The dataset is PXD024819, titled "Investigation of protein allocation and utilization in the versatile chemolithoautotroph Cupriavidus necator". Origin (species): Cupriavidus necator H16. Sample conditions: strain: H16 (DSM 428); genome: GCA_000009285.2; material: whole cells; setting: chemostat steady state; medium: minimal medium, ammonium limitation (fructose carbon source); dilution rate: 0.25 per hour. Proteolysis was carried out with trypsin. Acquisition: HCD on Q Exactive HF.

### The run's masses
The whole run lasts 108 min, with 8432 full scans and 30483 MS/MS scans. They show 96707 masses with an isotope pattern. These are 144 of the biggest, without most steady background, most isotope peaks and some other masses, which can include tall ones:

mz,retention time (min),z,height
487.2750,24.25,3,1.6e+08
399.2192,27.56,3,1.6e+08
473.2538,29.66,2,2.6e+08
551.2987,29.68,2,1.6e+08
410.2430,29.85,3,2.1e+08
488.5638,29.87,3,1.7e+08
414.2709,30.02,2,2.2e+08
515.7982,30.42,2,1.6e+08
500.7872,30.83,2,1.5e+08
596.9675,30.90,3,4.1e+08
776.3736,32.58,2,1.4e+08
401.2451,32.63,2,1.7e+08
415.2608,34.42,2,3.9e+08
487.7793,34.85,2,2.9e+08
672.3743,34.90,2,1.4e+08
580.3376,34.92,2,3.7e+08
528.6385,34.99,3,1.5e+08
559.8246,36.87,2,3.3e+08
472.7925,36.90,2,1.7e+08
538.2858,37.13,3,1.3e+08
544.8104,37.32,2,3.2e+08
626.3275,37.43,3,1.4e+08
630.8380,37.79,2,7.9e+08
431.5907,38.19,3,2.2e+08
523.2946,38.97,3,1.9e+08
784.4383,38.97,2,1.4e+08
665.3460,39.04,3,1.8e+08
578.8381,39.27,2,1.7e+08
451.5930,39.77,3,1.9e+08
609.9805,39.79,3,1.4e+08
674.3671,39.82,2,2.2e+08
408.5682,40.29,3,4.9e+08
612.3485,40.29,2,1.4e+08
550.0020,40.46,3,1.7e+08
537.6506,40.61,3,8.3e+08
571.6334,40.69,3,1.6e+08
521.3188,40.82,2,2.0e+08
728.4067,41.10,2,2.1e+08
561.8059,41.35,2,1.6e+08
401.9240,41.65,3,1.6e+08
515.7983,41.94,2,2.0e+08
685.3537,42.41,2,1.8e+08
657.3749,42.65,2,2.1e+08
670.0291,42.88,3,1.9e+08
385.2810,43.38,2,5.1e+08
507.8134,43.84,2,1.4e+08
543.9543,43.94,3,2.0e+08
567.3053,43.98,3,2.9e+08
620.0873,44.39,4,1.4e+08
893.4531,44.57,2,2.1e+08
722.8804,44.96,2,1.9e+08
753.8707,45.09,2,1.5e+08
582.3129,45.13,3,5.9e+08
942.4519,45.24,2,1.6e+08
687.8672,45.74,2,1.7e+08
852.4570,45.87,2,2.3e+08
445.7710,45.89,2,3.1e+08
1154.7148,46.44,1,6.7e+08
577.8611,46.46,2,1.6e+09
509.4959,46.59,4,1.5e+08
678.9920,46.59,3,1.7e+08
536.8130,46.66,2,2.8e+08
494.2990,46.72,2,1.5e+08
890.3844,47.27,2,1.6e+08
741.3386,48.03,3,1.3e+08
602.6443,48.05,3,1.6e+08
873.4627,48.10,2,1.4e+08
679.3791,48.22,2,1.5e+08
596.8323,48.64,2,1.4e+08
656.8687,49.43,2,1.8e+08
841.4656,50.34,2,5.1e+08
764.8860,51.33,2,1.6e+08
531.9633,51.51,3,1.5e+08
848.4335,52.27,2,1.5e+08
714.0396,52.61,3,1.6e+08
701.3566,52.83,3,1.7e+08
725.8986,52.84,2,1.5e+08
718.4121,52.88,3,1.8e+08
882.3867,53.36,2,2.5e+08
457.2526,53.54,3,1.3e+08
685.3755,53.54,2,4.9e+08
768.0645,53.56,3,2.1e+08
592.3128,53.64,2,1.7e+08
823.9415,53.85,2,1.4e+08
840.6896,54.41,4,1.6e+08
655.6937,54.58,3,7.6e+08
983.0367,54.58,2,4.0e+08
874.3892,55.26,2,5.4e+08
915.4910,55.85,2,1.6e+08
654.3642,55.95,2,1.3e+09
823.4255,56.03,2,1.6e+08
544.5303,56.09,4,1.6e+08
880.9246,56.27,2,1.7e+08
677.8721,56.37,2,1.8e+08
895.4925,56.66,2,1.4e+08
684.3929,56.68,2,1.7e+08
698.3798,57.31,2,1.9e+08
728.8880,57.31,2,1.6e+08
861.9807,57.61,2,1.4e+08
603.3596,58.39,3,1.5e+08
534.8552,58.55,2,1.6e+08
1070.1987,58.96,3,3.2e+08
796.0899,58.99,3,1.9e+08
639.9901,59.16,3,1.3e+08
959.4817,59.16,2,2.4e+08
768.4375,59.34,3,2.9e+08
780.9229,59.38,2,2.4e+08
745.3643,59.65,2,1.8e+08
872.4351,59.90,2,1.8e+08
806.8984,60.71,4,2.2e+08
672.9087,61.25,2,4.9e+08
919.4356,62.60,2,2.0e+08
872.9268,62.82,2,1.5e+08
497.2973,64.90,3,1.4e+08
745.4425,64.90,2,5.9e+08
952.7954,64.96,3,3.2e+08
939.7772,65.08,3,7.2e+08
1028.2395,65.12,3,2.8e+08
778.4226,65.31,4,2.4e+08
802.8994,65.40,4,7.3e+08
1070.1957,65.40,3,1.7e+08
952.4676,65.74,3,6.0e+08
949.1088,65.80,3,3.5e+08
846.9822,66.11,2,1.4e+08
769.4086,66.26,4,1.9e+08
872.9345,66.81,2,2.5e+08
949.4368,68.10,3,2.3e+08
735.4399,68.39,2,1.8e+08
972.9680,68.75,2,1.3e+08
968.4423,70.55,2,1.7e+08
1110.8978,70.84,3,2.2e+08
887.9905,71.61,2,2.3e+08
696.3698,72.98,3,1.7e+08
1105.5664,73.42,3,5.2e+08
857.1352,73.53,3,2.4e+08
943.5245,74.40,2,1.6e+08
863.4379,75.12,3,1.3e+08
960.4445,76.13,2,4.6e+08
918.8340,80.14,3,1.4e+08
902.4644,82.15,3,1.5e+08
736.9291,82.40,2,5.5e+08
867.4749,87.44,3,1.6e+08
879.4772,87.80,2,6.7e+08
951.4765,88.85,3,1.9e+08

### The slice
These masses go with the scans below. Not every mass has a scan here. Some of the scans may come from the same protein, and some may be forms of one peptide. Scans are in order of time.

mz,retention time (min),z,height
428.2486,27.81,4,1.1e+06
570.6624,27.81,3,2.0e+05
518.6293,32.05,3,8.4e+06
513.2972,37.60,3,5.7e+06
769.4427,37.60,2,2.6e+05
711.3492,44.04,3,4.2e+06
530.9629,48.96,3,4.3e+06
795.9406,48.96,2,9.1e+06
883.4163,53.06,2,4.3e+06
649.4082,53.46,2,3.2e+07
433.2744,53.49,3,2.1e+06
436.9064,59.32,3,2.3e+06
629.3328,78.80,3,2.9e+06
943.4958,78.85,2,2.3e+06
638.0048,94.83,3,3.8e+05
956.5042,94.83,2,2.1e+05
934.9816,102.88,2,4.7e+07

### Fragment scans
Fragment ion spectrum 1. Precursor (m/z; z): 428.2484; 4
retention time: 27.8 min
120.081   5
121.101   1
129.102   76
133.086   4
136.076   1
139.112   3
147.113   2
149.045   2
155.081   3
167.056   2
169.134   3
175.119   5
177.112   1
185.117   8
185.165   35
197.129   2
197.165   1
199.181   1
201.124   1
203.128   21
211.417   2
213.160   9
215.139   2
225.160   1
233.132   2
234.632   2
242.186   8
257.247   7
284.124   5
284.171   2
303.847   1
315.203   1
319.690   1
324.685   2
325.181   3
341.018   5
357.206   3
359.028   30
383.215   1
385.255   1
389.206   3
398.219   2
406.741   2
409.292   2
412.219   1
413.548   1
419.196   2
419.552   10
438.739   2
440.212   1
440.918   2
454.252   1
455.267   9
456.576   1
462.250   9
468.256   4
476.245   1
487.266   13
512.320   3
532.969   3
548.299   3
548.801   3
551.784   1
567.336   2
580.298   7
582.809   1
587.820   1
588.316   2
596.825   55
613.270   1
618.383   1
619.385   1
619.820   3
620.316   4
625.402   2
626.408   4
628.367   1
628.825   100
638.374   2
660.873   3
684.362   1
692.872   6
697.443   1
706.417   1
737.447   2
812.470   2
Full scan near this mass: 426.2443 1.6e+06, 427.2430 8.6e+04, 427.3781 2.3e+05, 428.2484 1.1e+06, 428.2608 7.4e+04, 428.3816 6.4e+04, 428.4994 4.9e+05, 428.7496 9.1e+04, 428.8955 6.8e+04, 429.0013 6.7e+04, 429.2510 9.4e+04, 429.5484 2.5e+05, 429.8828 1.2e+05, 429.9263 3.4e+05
Ions assigned:
y1 175.119
a2 185.165
b2 213.160
int(PGE) 284.124
y5++ 324.685
y8+++ 325.181
y6-CH4SO++ 357.206
y6++ 389.206
y7-CH4SO++ 406.741
int(KPGE) 412.219
y11+++ 419.552
y7++ 438.739
y8-CH4SO++ 455.267
y12+++ 462.250
y8++ 487.266
y14+++ 532.969
y10-CH4SO++ 548.299
y10-CH4SO++ iso1 548.801
y9++ 551.784
y10++ 580.298
y11-CH4SO++ 596.825
y11-H2O++ 619.820
y11-NH3++ 620.316
y11++ 628.825
y12-CH4SO++ 660.873
y12-NH3++ 684.362
y12++ 692.872
y7-CH4SO 812.470
Rank 1: IVLKPGEPVEVAM[+15.9949]RR [0.99]
Protein: Small ribosomal subunit protein bS21 (rpsU, Q0K8I8)
Likely interfering peptide: M[+15.9949]LDTAVALAHAR/3 at m/z 428.90, with y3 383.215, y4 454.252, y5 567.336, y6 638.374, y7 737.447

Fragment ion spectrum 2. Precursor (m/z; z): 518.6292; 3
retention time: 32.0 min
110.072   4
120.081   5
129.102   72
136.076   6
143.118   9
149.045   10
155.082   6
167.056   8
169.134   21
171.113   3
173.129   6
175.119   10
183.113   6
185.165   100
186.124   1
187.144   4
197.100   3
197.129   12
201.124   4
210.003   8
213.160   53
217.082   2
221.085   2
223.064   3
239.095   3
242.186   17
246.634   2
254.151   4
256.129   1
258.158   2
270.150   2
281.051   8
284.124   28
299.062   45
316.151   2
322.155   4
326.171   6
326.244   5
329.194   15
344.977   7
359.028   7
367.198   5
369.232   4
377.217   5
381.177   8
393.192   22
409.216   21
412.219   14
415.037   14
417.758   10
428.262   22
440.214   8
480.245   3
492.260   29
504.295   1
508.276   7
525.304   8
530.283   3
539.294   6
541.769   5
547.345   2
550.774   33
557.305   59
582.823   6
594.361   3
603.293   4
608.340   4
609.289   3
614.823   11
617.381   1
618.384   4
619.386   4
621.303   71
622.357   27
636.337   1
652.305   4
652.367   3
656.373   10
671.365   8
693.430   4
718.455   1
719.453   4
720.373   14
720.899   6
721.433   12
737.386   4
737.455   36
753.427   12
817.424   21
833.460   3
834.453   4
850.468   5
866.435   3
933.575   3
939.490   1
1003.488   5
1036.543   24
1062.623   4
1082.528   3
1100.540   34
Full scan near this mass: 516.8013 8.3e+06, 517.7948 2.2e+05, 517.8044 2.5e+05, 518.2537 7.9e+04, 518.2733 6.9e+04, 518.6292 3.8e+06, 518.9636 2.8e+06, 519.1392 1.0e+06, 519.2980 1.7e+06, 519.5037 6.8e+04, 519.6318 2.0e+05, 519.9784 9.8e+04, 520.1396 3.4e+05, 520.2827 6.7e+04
Compared with scan 1, this peptide measures about 156.10 Da lighter. Recurring here: that scan's b2 and y1. Moved by the same mass, divided by the ion's charge: that scan's y5++ to 246.634 (y4++ here), y8++ to 409.216 (y7++ here), y11++ to 550.774 (y10++ here), y12++ to 614.823 (y11++ here).
Ions assigned:
int(VA-CO) 143.118
int(PG) 155.082
int(PV-CO) 169.134
int(VA) 171.113
y1 175.119
a2 185.165
y3++ 197.100
int(PV) 197.129
b2 213.160
int(LK) 242.186
y4++ 246.634
y2-CH4SO 258.158
int(PGE) 284.124
y2 322.155
int(EPV) 326.171
b3 326.244
y3-CH4SO 329.194
b7++ 369.232
y7-CH4SO++ 377.217
int(PGEP) 381.177
y3 393.192
y7++ 409.216
int(KPGE) 412.219
b8++ 417.758
y4-CH4SO 428.262
int(PGEPV) 480.245
y4 492.260
y10-H2O++ 541.769
y10++ 550.774
y5-CH4SO 557.305
y11-CH4SO++ 582.823
y5-H2O 603.293
int(PGEPVE) 609.289
y11++ 614.823
y5 621.303
y6-CH4SO 656.373
y12++ 671.365
b7-H2O 719.453
y6 720.373
y13++ 720.899
b7 737.455
y7-CH4SO 753.427
y7 817.424
b9 933.575
y9-CH4SO 939.490
y9 1003.488
y10-CH4SO 1036.543
b10 1062.623
y10-H2O 1082.528
y10 1100.540
Rank 1: IVLKPGEPVEVAM[+15.9949]R [0.99]
Protein: Small ribosomal subunit protein bS21 (rpsU, Q0K8I8)

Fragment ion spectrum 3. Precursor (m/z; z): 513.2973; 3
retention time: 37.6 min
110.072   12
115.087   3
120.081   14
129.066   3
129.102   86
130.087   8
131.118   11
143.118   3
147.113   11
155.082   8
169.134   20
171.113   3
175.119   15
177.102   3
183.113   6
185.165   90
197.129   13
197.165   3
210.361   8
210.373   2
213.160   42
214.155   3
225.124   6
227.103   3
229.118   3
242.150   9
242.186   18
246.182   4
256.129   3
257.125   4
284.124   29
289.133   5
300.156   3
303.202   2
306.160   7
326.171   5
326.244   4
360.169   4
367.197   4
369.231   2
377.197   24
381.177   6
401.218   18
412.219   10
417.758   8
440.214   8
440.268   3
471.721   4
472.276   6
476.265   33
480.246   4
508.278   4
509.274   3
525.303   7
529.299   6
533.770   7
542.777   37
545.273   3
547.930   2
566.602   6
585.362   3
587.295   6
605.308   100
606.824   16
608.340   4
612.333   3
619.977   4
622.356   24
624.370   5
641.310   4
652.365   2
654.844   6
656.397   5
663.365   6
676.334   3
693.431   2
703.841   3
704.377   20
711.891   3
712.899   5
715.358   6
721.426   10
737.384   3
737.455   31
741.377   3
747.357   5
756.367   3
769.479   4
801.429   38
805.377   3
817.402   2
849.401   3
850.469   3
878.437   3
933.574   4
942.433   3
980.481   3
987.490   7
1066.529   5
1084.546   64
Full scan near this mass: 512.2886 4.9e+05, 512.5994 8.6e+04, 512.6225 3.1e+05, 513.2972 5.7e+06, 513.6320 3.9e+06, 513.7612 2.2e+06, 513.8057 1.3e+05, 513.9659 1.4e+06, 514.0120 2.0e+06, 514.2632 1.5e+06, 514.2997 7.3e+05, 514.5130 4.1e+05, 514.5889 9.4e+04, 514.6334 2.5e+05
Compared with scan 2, the neutral mass is about 16.00 Da lighter. Recurring here: that scan's b2, b3, b7, b7++, b8++, b9 and y1. Shifted by that mass: scan 2's y2 to 306.160, y3 to 377.197, y4 to 476.265, y5 to 605.308, y6 to 704.377.
Ions assigned:
int(VA-CO) 143.118
int(PG) 155.082
int(PV-CO) 169.134
int(VA) 171.113
y1 175.119
a2 185.165
int(PV) 197.129
b2 213.160
int(EP) 227.103
int(VE) 229.118
int(LK) 242.186
int(PGE) 284.124
y2-NH3 289.133
int(EVA) 300.156
y2 306.160
int(EPV) 326.171
b3 326.244
y3-NH3 360.169
b7++ 369.231
y3 377.197
int(PGEP) 381.177
y7++ 401.218
int(KPGE) 412.219
b8++ 417.758
y4 476.265
int(PGEPV) 480.246
y10-H2O++ 533.770
y10++ 542.777
y5-H2O 587.295
y5 605.308
y11++ 606.824
y12++ 663.365
y6 704.377
y13++ 712.899
b7 737.455
y7 801.429
b9 933.574
y9 987.490
y10-H2O 1066.529
y10 1084.546
Rank 1: IVLKPGEPVEVAMR [0.99]
Protein: Small ribosomal subunit protein bS21 (rpsU, Q0K8I8)
Likely interfering peptide: LQLGFSHDVIHEM[+15.9949]PEGVK/4 at m/z 513.76, with y1 147.113, b2 242.150, y2 246.182, y3 303.202, y5 529.299, y6 676.334, y7 805.377, y8 942.433

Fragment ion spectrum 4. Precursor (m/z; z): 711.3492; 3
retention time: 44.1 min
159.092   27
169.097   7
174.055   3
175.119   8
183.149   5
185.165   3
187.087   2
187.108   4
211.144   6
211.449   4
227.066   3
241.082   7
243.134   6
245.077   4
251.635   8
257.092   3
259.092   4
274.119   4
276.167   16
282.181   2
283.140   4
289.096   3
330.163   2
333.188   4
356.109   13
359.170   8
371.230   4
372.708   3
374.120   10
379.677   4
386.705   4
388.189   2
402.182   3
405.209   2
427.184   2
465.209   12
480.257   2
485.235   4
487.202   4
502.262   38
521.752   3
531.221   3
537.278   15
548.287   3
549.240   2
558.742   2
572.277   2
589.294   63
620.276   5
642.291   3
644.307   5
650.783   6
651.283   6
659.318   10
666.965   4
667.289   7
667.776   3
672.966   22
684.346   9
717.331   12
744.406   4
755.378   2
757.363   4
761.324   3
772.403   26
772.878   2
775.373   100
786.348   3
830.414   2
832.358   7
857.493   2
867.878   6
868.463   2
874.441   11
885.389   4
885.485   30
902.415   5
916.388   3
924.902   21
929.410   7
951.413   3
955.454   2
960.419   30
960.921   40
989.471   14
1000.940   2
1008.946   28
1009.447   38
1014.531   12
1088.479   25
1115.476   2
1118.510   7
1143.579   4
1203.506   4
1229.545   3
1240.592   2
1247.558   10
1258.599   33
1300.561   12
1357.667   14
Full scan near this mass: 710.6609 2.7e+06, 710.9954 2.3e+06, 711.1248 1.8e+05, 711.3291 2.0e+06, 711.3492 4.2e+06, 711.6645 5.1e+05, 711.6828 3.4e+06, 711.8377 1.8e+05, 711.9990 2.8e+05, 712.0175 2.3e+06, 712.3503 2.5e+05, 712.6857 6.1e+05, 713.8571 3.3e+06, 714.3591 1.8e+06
Ions assigned:
W immonium 159.092
y1 175.119
int(ED-H2O) 227.066
int(EE-H2O) 241.082
int(IE) 243.134
int(ED) 245.077
y4++ 251.635
int(EE) 259.092
int(WS) 274.119
y2 276.167
int(C[+57.0215]Q) 289.096
b5++ 330.163
int(EED-H2O) 356.109
b3 371.230
int(EED) 374.120
y6-NH3++ 379.677
b6++ 386.705
y6++ 388.189
int(C[+57.0215]QL) 402.182
y3 405.209
y4-NH3 485.235
int(IEED) 487.202
y4 502.262
int(IEC[+57.0215]Q) 531.221
y5 589.294
b5-NH3 642.291
b5 659.318
a6 744.406
b6-NH3 755.378
y6-H2O 757.363
b6 772.403
y6 775.373
a7 857.493
b7-NH3 868.463
y7 874.441
b7 885.485
y8 989.471
b8 1014.531
y9 1118.510
b9 1143.579
y10-H2O 1229.545
b10-H2O 1240.592
y10 1247.558
b10 1258.599
b11 1357.667
Rank 1: KIEC[+57.0215]QLIEEDVWSPETR [0.99]
Protein: Glutathione S-transferase (H16_A3125, Q0K721)

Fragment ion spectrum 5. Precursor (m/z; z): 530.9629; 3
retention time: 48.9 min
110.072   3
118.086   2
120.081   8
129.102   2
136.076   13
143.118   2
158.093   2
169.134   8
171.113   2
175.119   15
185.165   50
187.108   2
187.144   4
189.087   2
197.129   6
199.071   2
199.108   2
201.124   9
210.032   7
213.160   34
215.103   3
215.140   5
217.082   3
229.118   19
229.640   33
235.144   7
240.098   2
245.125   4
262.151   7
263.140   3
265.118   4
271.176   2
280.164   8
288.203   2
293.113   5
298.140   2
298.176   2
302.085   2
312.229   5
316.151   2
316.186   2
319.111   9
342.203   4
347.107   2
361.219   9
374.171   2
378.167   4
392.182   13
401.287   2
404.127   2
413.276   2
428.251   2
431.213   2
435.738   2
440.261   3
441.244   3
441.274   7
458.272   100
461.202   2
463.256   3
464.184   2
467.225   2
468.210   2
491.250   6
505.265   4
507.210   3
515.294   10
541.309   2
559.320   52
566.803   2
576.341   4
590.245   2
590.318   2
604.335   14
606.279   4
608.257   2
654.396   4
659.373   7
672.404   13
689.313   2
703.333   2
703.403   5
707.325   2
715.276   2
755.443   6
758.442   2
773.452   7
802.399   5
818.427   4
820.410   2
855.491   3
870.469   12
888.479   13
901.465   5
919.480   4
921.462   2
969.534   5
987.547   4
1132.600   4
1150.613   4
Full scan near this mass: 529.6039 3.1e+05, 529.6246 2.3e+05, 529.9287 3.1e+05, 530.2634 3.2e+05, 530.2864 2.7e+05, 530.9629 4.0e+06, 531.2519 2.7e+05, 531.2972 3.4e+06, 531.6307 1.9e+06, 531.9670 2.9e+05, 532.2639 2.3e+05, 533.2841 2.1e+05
Ions assigned:
Y immonium 136.076
y1-NH3 158.093
int(PV-CO) 169.134
int(TP-CO) 171.113
y1 175.119
a2 185.165
int(VS) 187.108
int(TL-CO) 187.144
int(DT-CO) 189.087
int(PV) 197.129
int(DT-H2O) 199.071
int(TP) 199.108
int(VE-CO) 201.124
b2 213.160
int(VD) 215.103
int(TL) 215.140
int(DT) 217.082
int(VE) 229.118
y4++ 229.640
int(YV-CO) 235.144
y2-NH3 245.125
y2 262.151
int(YV) 263.140
int(EY-CO) 265.118
y5++ 280.164
int(EY) 293.113
int(VDT-H2O) 298.140
int(TPV) 298.176
b3 312.229
int(VDT) 316.151
int(TLT) 316.186
int(IVE) 342.203
y3 361.219
int(VEY-H2O) 374.171
int(YVD) 378.167
int(VEY) 392.182
a4 413.276
int(DTLT) 431.213
y8-H2O++ 435.738
y4-H2O 440.261
y4-NH3 441.244
b4 441.274
y4 458.272
int(VEYV) 491.250
int(IVEY) 505.265
int(EYVD) 507.210
y5-H2O 541.309
y5 559.320
y10-H2O++ 566.803
a5 576.341
b5 604.335
y6-H2O 654.396
y6 672.404
b6 703.403
y7-H2O 755.443
y7 773.452
b7 818.427
y8-H2O 870.469
y8 888.479
b8-H2O 901.465
b8 919.480
y9-H2O 969.534
y9 987.547
y10-H2O 1132.600
y10 1150.613
Rank 1: VIVEYVDTLTPVSR [0.99]
Protein: Glutathione S-transferase (H16_A3125, Q0K721)

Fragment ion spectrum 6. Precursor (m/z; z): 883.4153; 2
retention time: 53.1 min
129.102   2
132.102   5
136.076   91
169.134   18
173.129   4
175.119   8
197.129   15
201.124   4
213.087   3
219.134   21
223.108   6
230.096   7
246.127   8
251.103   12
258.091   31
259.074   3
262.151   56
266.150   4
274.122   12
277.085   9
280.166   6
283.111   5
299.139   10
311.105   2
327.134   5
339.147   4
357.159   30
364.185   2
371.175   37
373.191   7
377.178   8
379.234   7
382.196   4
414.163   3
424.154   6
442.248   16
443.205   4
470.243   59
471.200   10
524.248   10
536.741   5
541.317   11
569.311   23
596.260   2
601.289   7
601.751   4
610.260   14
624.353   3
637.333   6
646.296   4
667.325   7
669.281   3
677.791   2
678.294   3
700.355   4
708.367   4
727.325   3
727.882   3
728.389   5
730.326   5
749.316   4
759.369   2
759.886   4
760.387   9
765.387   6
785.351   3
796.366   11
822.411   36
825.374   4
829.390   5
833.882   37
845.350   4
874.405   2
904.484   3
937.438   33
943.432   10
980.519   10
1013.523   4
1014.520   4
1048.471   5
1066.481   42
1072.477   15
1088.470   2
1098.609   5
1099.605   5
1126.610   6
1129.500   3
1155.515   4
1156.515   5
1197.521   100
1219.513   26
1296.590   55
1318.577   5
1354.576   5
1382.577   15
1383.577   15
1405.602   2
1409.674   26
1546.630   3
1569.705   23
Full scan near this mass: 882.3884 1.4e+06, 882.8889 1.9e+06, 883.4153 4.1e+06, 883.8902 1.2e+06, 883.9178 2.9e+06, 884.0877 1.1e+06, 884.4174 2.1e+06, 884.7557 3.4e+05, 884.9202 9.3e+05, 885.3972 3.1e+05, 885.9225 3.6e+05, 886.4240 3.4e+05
Ions assigned:
a2 169.134
y1 175.119
b2 197.129
int(PC[+57.0215]-CO) 230.096
int(C[+57.0215]L-CO) 246.127
int(PC[+57.0215]) 258.091
y2 262.151
int(C[+57.0215]L) 274.122
b3-H2O 339.147
b3 357.159
int(PC[+57.0215]L) 371.175
int(C[+57.0215]LV) 373.191
y3 377.178
a4 442.248
b4 470.243
y4 524.248
a5 541.317
b5 569.311
int(PC[+57.0215]LVM) 601.289
y5 637.333
b6 700.355
y6 708.367
int(PC[+57.0215]LVME) 730.326
y7 765.387
y14++ 785.351
y8 822.411
y15-NH3++ 825.374
b7 829.390
y15++ 833.882
parent-H2O++ 874.405
y9 937.438
y10-H2O 1048.471
y10 1066.481
b11 1129.500
y11 1197.521
y12 1296.590
y13 1409.674
y14 1569.705
Rank 1: VPC[+57.0215]LVMEDGGAIFDSR [0.99]
Protein: Glutathione S-transferase (H16_A3125, Q0K721)
Likely interfering peptide: MTTHPVEFEM[+15.9949]YYSL/2 at m/z 882.39, with y1 132.102, y2 219.134, y3 382.196, b4 471.200, b6 667.325, b7 796.366, b8 943.432, b9 1072.477, b10 1219.513, b11 1382.577

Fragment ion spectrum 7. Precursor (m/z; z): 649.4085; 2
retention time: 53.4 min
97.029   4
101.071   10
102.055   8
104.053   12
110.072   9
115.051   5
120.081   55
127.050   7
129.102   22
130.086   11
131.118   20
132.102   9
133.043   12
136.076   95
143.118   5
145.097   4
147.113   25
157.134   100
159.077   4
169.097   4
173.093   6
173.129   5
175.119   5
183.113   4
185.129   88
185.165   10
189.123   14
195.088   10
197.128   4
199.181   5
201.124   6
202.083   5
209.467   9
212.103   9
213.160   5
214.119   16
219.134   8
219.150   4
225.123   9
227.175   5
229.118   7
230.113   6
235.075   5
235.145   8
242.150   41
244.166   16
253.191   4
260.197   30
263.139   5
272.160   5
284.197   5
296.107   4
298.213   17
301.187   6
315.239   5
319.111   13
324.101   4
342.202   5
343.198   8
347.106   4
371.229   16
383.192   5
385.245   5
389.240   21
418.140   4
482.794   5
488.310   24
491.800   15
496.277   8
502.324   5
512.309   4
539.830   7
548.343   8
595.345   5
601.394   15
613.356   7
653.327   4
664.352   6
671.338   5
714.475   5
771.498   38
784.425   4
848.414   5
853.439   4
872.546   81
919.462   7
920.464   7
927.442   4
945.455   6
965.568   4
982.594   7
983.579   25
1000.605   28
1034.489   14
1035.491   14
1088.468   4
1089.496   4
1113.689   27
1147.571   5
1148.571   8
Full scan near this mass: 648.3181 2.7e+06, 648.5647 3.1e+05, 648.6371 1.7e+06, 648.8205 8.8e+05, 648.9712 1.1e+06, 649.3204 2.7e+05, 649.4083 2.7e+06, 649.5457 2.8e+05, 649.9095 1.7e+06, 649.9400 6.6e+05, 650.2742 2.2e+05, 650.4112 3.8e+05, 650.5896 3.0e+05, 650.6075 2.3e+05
Ions assigned:
Q immonium 101.071
E immonium 102.055
y1-H2O 129.102
y1-NH3 130.086
y1 147.113
a2 157.134
int(TG) 159.077
b2 185.129
int(IV-CO) 185.165
int(IL-CO) 199.181
int(VE-CO) 201.124
int(QT-H2O) 212.103
int(IV) 213.160
int(IL) 227.175
int(VE) 229.118
int(QT) 230.113
int(LQ) 242.150
y2 260.197
int(TGL) 272.160
int(GLI) 284.197
b3 298.213
int(IVE) 342.202
int(LQT) 343.198
y3-H2O 371.229
int(TGLI) 385.245
y3 389.240
y4 488.310
y9-H2O++ 491.800
y10-H2O++ 548.343
y5 601.394
y6 714.475
y7 771.498
y8 872.546
y9-H2O 982.594
y9-NH3 983.579
y9 1000.605
y10 1113.689
Rank 1: AILQTGLIVELK [0.99]
Protein: Small ribosomal subunit protein bS21 (rpsU, Q0K8I8)

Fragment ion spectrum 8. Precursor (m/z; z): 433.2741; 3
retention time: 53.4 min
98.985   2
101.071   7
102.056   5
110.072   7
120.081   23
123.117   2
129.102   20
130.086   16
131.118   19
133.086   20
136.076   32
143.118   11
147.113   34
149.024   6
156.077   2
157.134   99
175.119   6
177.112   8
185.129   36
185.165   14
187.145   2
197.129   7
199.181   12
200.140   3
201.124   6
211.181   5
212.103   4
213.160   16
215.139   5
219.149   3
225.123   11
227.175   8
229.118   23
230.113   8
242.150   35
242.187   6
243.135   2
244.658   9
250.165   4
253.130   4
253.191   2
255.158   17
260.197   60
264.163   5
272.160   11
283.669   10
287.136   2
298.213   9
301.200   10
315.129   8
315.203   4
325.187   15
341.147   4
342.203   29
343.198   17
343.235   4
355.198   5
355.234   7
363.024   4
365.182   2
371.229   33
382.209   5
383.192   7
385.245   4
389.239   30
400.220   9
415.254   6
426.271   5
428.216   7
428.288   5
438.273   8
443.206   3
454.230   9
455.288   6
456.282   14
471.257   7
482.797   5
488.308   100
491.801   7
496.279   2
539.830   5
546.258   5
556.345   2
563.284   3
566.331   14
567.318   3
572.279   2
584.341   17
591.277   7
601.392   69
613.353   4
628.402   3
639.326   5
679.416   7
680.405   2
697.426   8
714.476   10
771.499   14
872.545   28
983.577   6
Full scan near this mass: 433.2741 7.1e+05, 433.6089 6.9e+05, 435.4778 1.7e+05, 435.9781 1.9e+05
Same neutral mass as scan 7, in a different charge state and at about the same time. The peaks in common include that scan's y1, y2, y3, y4, y5, y6, y7 and y8.
Ions assigned:
Q immonium 101.071
E immonium 102.056
y1-H2O 129.102
y1-NH3 130.086
y1 147.113
a2 157.134
b2 185.129
int(IV-CO) 185.165
int(IL-CO) 199.181
int(VE-CO) 201.124
int(QT-H2O) 212.103
int(IV) 213.160
int(EL-CO) 215.139
int(EL-H2O) 225.123
int(IL) 227.175
int(VE) 229.118
int(QT) 230.113
int(LQ) 242.150
y2-H2O 242.187
int(EL) 243.135
y4++ 244.658
y2 260.197
int(TGL) 272.160
int(QTG) 287.136
b3 298.213
y5++ 301.200
int(LQT-H2O) 325.187
int(IVE) 342.203
int(LQT) 343.198
int(ILQ) 355.234
y3-H2O 371.229
int(TGLI) 385.245
y3 389.239
int(LQTG) 400.220
b4 426.271
int(LIVE) 455.288
int(ILQT) 456.282
y4 488.308
y9-H2O++ 491.801
a6 556.345
b6-H2O 566.331
b6-NH3 567.318
b6 584.341
y5 601.392
b7-H2O 679.416
b7-NH3 680.405
b7 697.426
y6 714.476
y7 771.499
y8 872.545
y9-NH3 983.577
Rank 1: AILQTGLIVELK [0.99]
Protein: Small ribosomal subunit protein bS21 (rpsU, Q0K8I8)

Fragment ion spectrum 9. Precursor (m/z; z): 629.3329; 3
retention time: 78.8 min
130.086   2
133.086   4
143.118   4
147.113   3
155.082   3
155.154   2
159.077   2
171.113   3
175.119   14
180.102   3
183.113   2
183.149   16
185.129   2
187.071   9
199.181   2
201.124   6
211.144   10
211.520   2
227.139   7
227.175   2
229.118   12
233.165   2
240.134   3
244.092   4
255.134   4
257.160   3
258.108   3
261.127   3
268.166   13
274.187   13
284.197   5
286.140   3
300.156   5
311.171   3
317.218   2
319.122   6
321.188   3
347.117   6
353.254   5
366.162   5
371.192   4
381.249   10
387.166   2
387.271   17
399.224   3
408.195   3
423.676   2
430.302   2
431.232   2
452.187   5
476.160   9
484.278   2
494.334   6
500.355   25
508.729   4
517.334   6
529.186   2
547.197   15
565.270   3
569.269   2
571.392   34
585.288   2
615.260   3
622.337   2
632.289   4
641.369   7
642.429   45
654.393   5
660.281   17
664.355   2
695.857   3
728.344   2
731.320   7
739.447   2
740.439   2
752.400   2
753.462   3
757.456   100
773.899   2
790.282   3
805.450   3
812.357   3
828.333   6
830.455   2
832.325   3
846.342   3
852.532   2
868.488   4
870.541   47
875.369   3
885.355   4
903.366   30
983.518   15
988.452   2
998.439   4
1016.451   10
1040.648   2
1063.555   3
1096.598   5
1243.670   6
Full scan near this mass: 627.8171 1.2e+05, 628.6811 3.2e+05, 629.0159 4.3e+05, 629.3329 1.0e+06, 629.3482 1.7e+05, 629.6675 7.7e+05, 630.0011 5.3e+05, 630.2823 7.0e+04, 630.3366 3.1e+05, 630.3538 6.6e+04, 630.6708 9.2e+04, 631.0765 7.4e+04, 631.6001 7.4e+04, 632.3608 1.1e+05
Ions assigned:
int(GL-CO) 143.118
int(AD-CO) 159.077
int(GL) 171.113
y1 175.119
int(AL) 185.129
int(AD) 187.071
int(LL-CO) 199.181
int(LD-CO) 201.124
int(LL) 227.175
int(LD) 229.118
int(ADG) 244.092
y2-NH3 257.160
int(DAA) 258.108
y2 274.187
int(GLL) 284.197
int(DGL) 286.140
int(LAD) 300.156
a2 319.122
b2 347.117
int(ALAD) 371.192
int(WEA) 387.166
y3 387.271
int(DGLL) 399.224
b3 476.160
y4 500.355
b4-H2O 529.186
b4 547.197
y5 571.392
a5 632.289
y6 642.429
b5 660.281
b6 731.320
y7-H2O 739.447
y7 757.456
b7-H2O 828.333
b7 846.342
y8-H2O 852.532
y8 870.541
a8 875.369
b8-H2O 885.355
b8 903.366
a9 988.452
b9-H2O 998.439
b9 1016.451
y10 1040.648
Rank 1: C[+57.0215]WEALADGLLDAALLVR [0.99]
Protein: Glutathione S-transferase (H16_A3125, Q0K721)

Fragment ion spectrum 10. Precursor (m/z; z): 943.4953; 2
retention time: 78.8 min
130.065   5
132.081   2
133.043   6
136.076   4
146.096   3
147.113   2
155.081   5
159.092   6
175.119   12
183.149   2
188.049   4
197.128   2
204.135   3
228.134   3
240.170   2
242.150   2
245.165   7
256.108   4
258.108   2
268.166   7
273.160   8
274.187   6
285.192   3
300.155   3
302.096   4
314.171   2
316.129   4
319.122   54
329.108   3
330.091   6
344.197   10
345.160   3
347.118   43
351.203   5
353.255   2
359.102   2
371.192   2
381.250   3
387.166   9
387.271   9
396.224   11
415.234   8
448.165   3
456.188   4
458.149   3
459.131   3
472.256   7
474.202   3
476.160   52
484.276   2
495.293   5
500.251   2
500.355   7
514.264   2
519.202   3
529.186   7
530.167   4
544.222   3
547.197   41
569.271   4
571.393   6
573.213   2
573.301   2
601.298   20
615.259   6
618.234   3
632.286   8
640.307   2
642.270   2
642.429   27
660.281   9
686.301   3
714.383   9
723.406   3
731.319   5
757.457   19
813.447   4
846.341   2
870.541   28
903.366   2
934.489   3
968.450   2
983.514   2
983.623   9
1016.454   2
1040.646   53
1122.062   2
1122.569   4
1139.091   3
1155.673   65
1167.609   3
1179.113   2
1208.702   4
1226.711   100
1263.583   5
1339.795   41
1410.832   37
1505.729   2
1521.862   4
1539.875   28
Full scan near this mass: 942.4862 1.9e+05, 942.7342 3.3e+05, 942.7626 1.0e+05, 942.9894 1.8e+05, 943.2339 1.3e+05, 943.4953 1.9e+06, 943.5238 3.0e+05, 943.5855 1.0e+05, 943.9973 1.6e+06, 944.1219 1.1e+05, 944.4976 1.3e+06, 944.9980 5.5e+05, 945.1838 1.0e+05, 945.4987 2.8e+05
The same neutral mass as scan 9, at another charge and at about the same time. The peaks in common include that scan's y2, y3, y4, y5, y6, y7, y8 and y10.
Ions assigned:
a1 133.043
W immonium 159.092
y1 175.119
int(DAA) 258.108
y2 274.187
int(LAD) 300.155
int(EAL) 314.171
int(WE) 316.129
a2 319.122
b2-H2O 329.108
b2 347.118
int(ALAD) 371.192
int(WEA) 387.166
y3 387.271
a3 448.165
b3-H2O 458.149
b3 476.160
int(WEAL) 500.251
y4 500.355
a4 519.202
b4-H2O 529.186
b4 547.197
y5 571.393
a5 632.286
b5-H2O 642.270
y6 642.429
b5 660.281
b6 731.319
y7 757.457
b7 846.341
y8 870.541
b8 903.366
parent-H2O++ 934.489
y9 983.623
b9 1016.454
y10 1040.646
y11 1155.673
y12-H2O 1208.702
y12 1226.711
y13 1339.795
y14 1410.832
y15-H2O 1521.862
y15 1539.875
Rank 1: C[+57.0215]WEALADGLLDAALLVR [0.99]
Protein: Glutathione S-transferase (H16_A3125, Q0K721)

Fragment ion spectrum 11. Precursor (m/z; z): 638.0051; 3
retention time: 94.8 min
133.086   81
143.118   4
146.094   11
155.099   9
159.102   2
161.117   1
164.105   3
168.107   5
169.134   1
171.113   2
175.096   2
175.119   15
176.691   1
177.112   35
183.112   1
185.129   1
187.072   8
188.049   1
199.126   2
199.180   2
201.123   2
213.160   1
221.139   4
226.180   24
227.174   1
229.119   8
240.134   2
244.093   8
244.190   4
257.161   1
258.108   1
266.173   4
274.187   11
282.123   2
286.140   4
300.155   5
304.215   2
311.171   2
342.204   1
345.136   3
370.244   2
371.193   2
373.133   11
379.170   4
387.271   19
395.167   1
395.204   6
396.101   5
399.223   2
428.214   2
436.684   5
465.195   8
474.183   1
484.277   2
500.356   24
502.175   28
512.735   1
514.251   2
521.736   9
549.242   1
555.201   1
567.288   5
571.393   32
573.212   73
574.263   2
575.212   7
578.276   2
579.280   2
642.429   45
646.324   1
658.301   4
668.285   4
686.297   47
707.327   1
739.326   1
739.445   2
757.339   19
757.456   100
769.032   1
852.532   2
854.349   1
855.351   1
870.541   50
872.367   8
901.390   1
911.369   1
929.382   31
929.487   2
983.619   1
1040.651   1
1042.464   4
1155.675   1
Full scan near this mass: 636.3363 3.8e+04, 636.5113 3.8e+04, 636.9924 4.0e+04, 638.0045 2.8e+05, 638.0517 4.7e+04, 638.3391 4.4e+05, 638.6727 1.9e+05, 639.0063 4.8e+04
Compared with scan 9, this peptide measures about 26.02 Da heavier. Shared peaks include scan 9's y2, y3, y4, y5, y6, y7, y8 and y10. Shifted by that mass: that scan's b2 to 373.133, b3 to 502.175, b4 to 573.212, b5 to 686.297, b6 to 757.339.
Ions assigned:
int(GL-CO) 143.118
int(GL) 171.113
y1 175.119
int(AL) 185.129
int(AD) 187.072
int(LL-CO) 199.180
int(LD-CO) 201.123
int(LV) 213.160
int(LL) 227.174
int(LD) 229.119
int(ADG) 244.093
y2-NH3 257.161
int(DAA) 258.108
y2 274.187
int(DGL) 286.140
int(LAD) 300.155
int(LLD) 342.204
a2 345.136
y3-NH3 370.244
int(ALAD) 371.193
b2 373.133
y3 387.271
int(DGLL) 399.223
a3 474.183
y4 500.356
b3 502.175
b4-H2O 555.201
y5 571.393
b4 573.212
y6 642.429
a5 658.301
b5-H2O 668.285
b5 686.297
b6-H2O 739.326
y7-H2O 739.445
b6 757.339
y7 757.456
y8-H2O 852.532
b7-H2O 854.349
b7-H2O iso1 855.351
y8 870.541
b7 872.367
a8 901.390
b8-H2O 911.369
b8 929.382
y9 983.619
y10 1040.651
b9 1042.464
y11 1155.675
Rank 1: [+26.0157]-C[+57.0215]WEALADGLLDAALLVR [0.90]
Protein: Glutathione S-transferase (H16_A3125, Q0K721)

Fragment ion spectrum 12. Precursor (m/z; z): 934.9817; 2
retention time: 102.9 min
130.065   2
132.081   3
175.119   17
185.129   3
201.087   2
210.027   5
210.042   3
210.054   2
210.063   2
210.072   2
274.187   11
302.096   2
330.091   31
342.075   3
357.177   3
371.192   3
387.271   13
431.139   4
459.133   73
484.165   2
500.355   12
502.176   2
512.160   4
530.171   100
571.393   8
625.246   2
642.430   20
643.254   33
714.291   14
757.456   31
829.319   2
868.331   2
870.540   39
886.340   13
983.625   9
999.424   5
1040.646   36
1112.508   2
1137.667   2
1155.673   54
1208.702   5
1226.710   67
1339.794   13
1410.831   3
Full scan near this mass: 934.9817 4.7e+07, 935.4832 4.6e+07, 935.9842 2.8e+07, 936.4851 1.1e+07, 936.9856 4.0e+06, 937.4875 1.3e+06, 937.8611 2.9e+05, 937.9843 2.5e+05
Against scan 10, the neutral mass is about 17.03 Da lighter. The peaks in common include that scan's y7, y8, y9, y10, y11, y12, y13 and y14. Shifted by that mass: scan 10's b2 to 330.091, b3 to 459.133, b4 to 530.171, b5 to 643.254, b6 to 714.291.
Ions assigned:
y1 175.119
int(AL) 185.129
int(EA) 201.087
y2 274.187
a2 302.096
b2 330.091
int(LADG) 357.177
int(ALAD) 371.192
y3 387.271
a3 431.139
b3 459.133
y4 500.355
a4 502.176
b4-H2O 512.160
b4 530.171
y5 571.393
b5-H2O 625.246
y6 642.430
b5 643.254
b6 714.291
y7 757.456
b7 829.319
b8-H2O 868.331
y8 870.540
b8 886.340
y9 983.625
b9 999.424
y10 1040.646
b10 1112.508
y11-H2O 1137.667
y11 1155.673
y12-H2O 1208.702
y12 1226.710
y13 1339.794
y14 1410.831
Rank 1: C[+39.9949]WEALADGLLDAALLVR [0.75]
Protein: Glutathione S-transferase (H16_A3125, Q0K721), if the peptide is right

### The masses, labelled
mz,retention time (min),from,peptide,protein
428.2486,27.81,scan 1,IVLKPGEPVEVAM[+15.9949]RR,rpsU
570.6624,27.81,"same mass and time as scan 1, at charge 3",IVLKPGEPVEVAM[+15.9949]RR,rpsU
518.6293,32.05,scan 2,IVLKPGEPVEVAM[+15.9949]R,rpsU
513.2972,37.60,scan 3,IVLKPGEPVEVAMR,rpsU
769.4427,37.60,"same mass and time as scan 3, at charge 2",IVLKPGEPVEVAMR,rpsU
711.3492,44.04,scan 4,KIEC[+57.0215]QLIEEDVWSPETR,Glutathione S-transferase (Q0K721)
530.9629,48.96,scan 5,VIVEYVDTLTPVSR,Glutathione S-transferase (Q0K721)
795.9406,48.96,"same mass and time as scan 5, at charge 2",VIVEYVDTLTPVSR,Glutathione S-transferase (Q0K721)
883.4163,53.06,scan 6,VPC[+57.0215]LVMEDGGAIFDSR,Glutathione S-transferase (Q0K721)
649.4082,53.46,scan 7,AILQTGLIVELK,rpsU
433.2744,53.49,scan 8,AILQTGLIVELK,rpsU
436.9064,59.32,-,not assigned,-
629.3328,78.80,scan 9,C[+57.0215]WEALADGLLDAALLVR,Glutathione S-transferase (Q0K721)
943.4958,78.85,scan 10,C[+57.0215]WEALADGLLDAALLVR,Glutathione S-transferase (Q0K721)
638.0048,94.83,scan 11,[+26.0157]-C[+57.0215]WEALADGLLDAALLVR,Glutathione S-transferase (Q0K721)
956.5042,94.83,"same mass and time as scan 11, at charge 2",[+26.0157]-C[+57.0215]WEALADGLLDAALLVR,Glutathione S-transferase (Q0K721)
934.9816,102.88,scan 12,C[+39.9949]WEALADGLLDAALLVR (uncertain),"Glutathione S-transferase (Q0K721), if the peptide is right"

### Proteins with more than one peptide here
- Scans 1, 2, 3, 7 and 8: 3 peptides of Small ribosomal subunit protein bS21 (rpsU, Q0K8I8). These scans cover residues 4-18 and 22-33 of its 70 residues.
- Scans 4, 5, 6, 9, 10 and 11: 4 peptides of Glutathione S-transferase (H16_A3125, Q0K721). These scans cover residues 23-39, 49-78 and 92-108 of its 204 residues. Scan 12 may belong here too.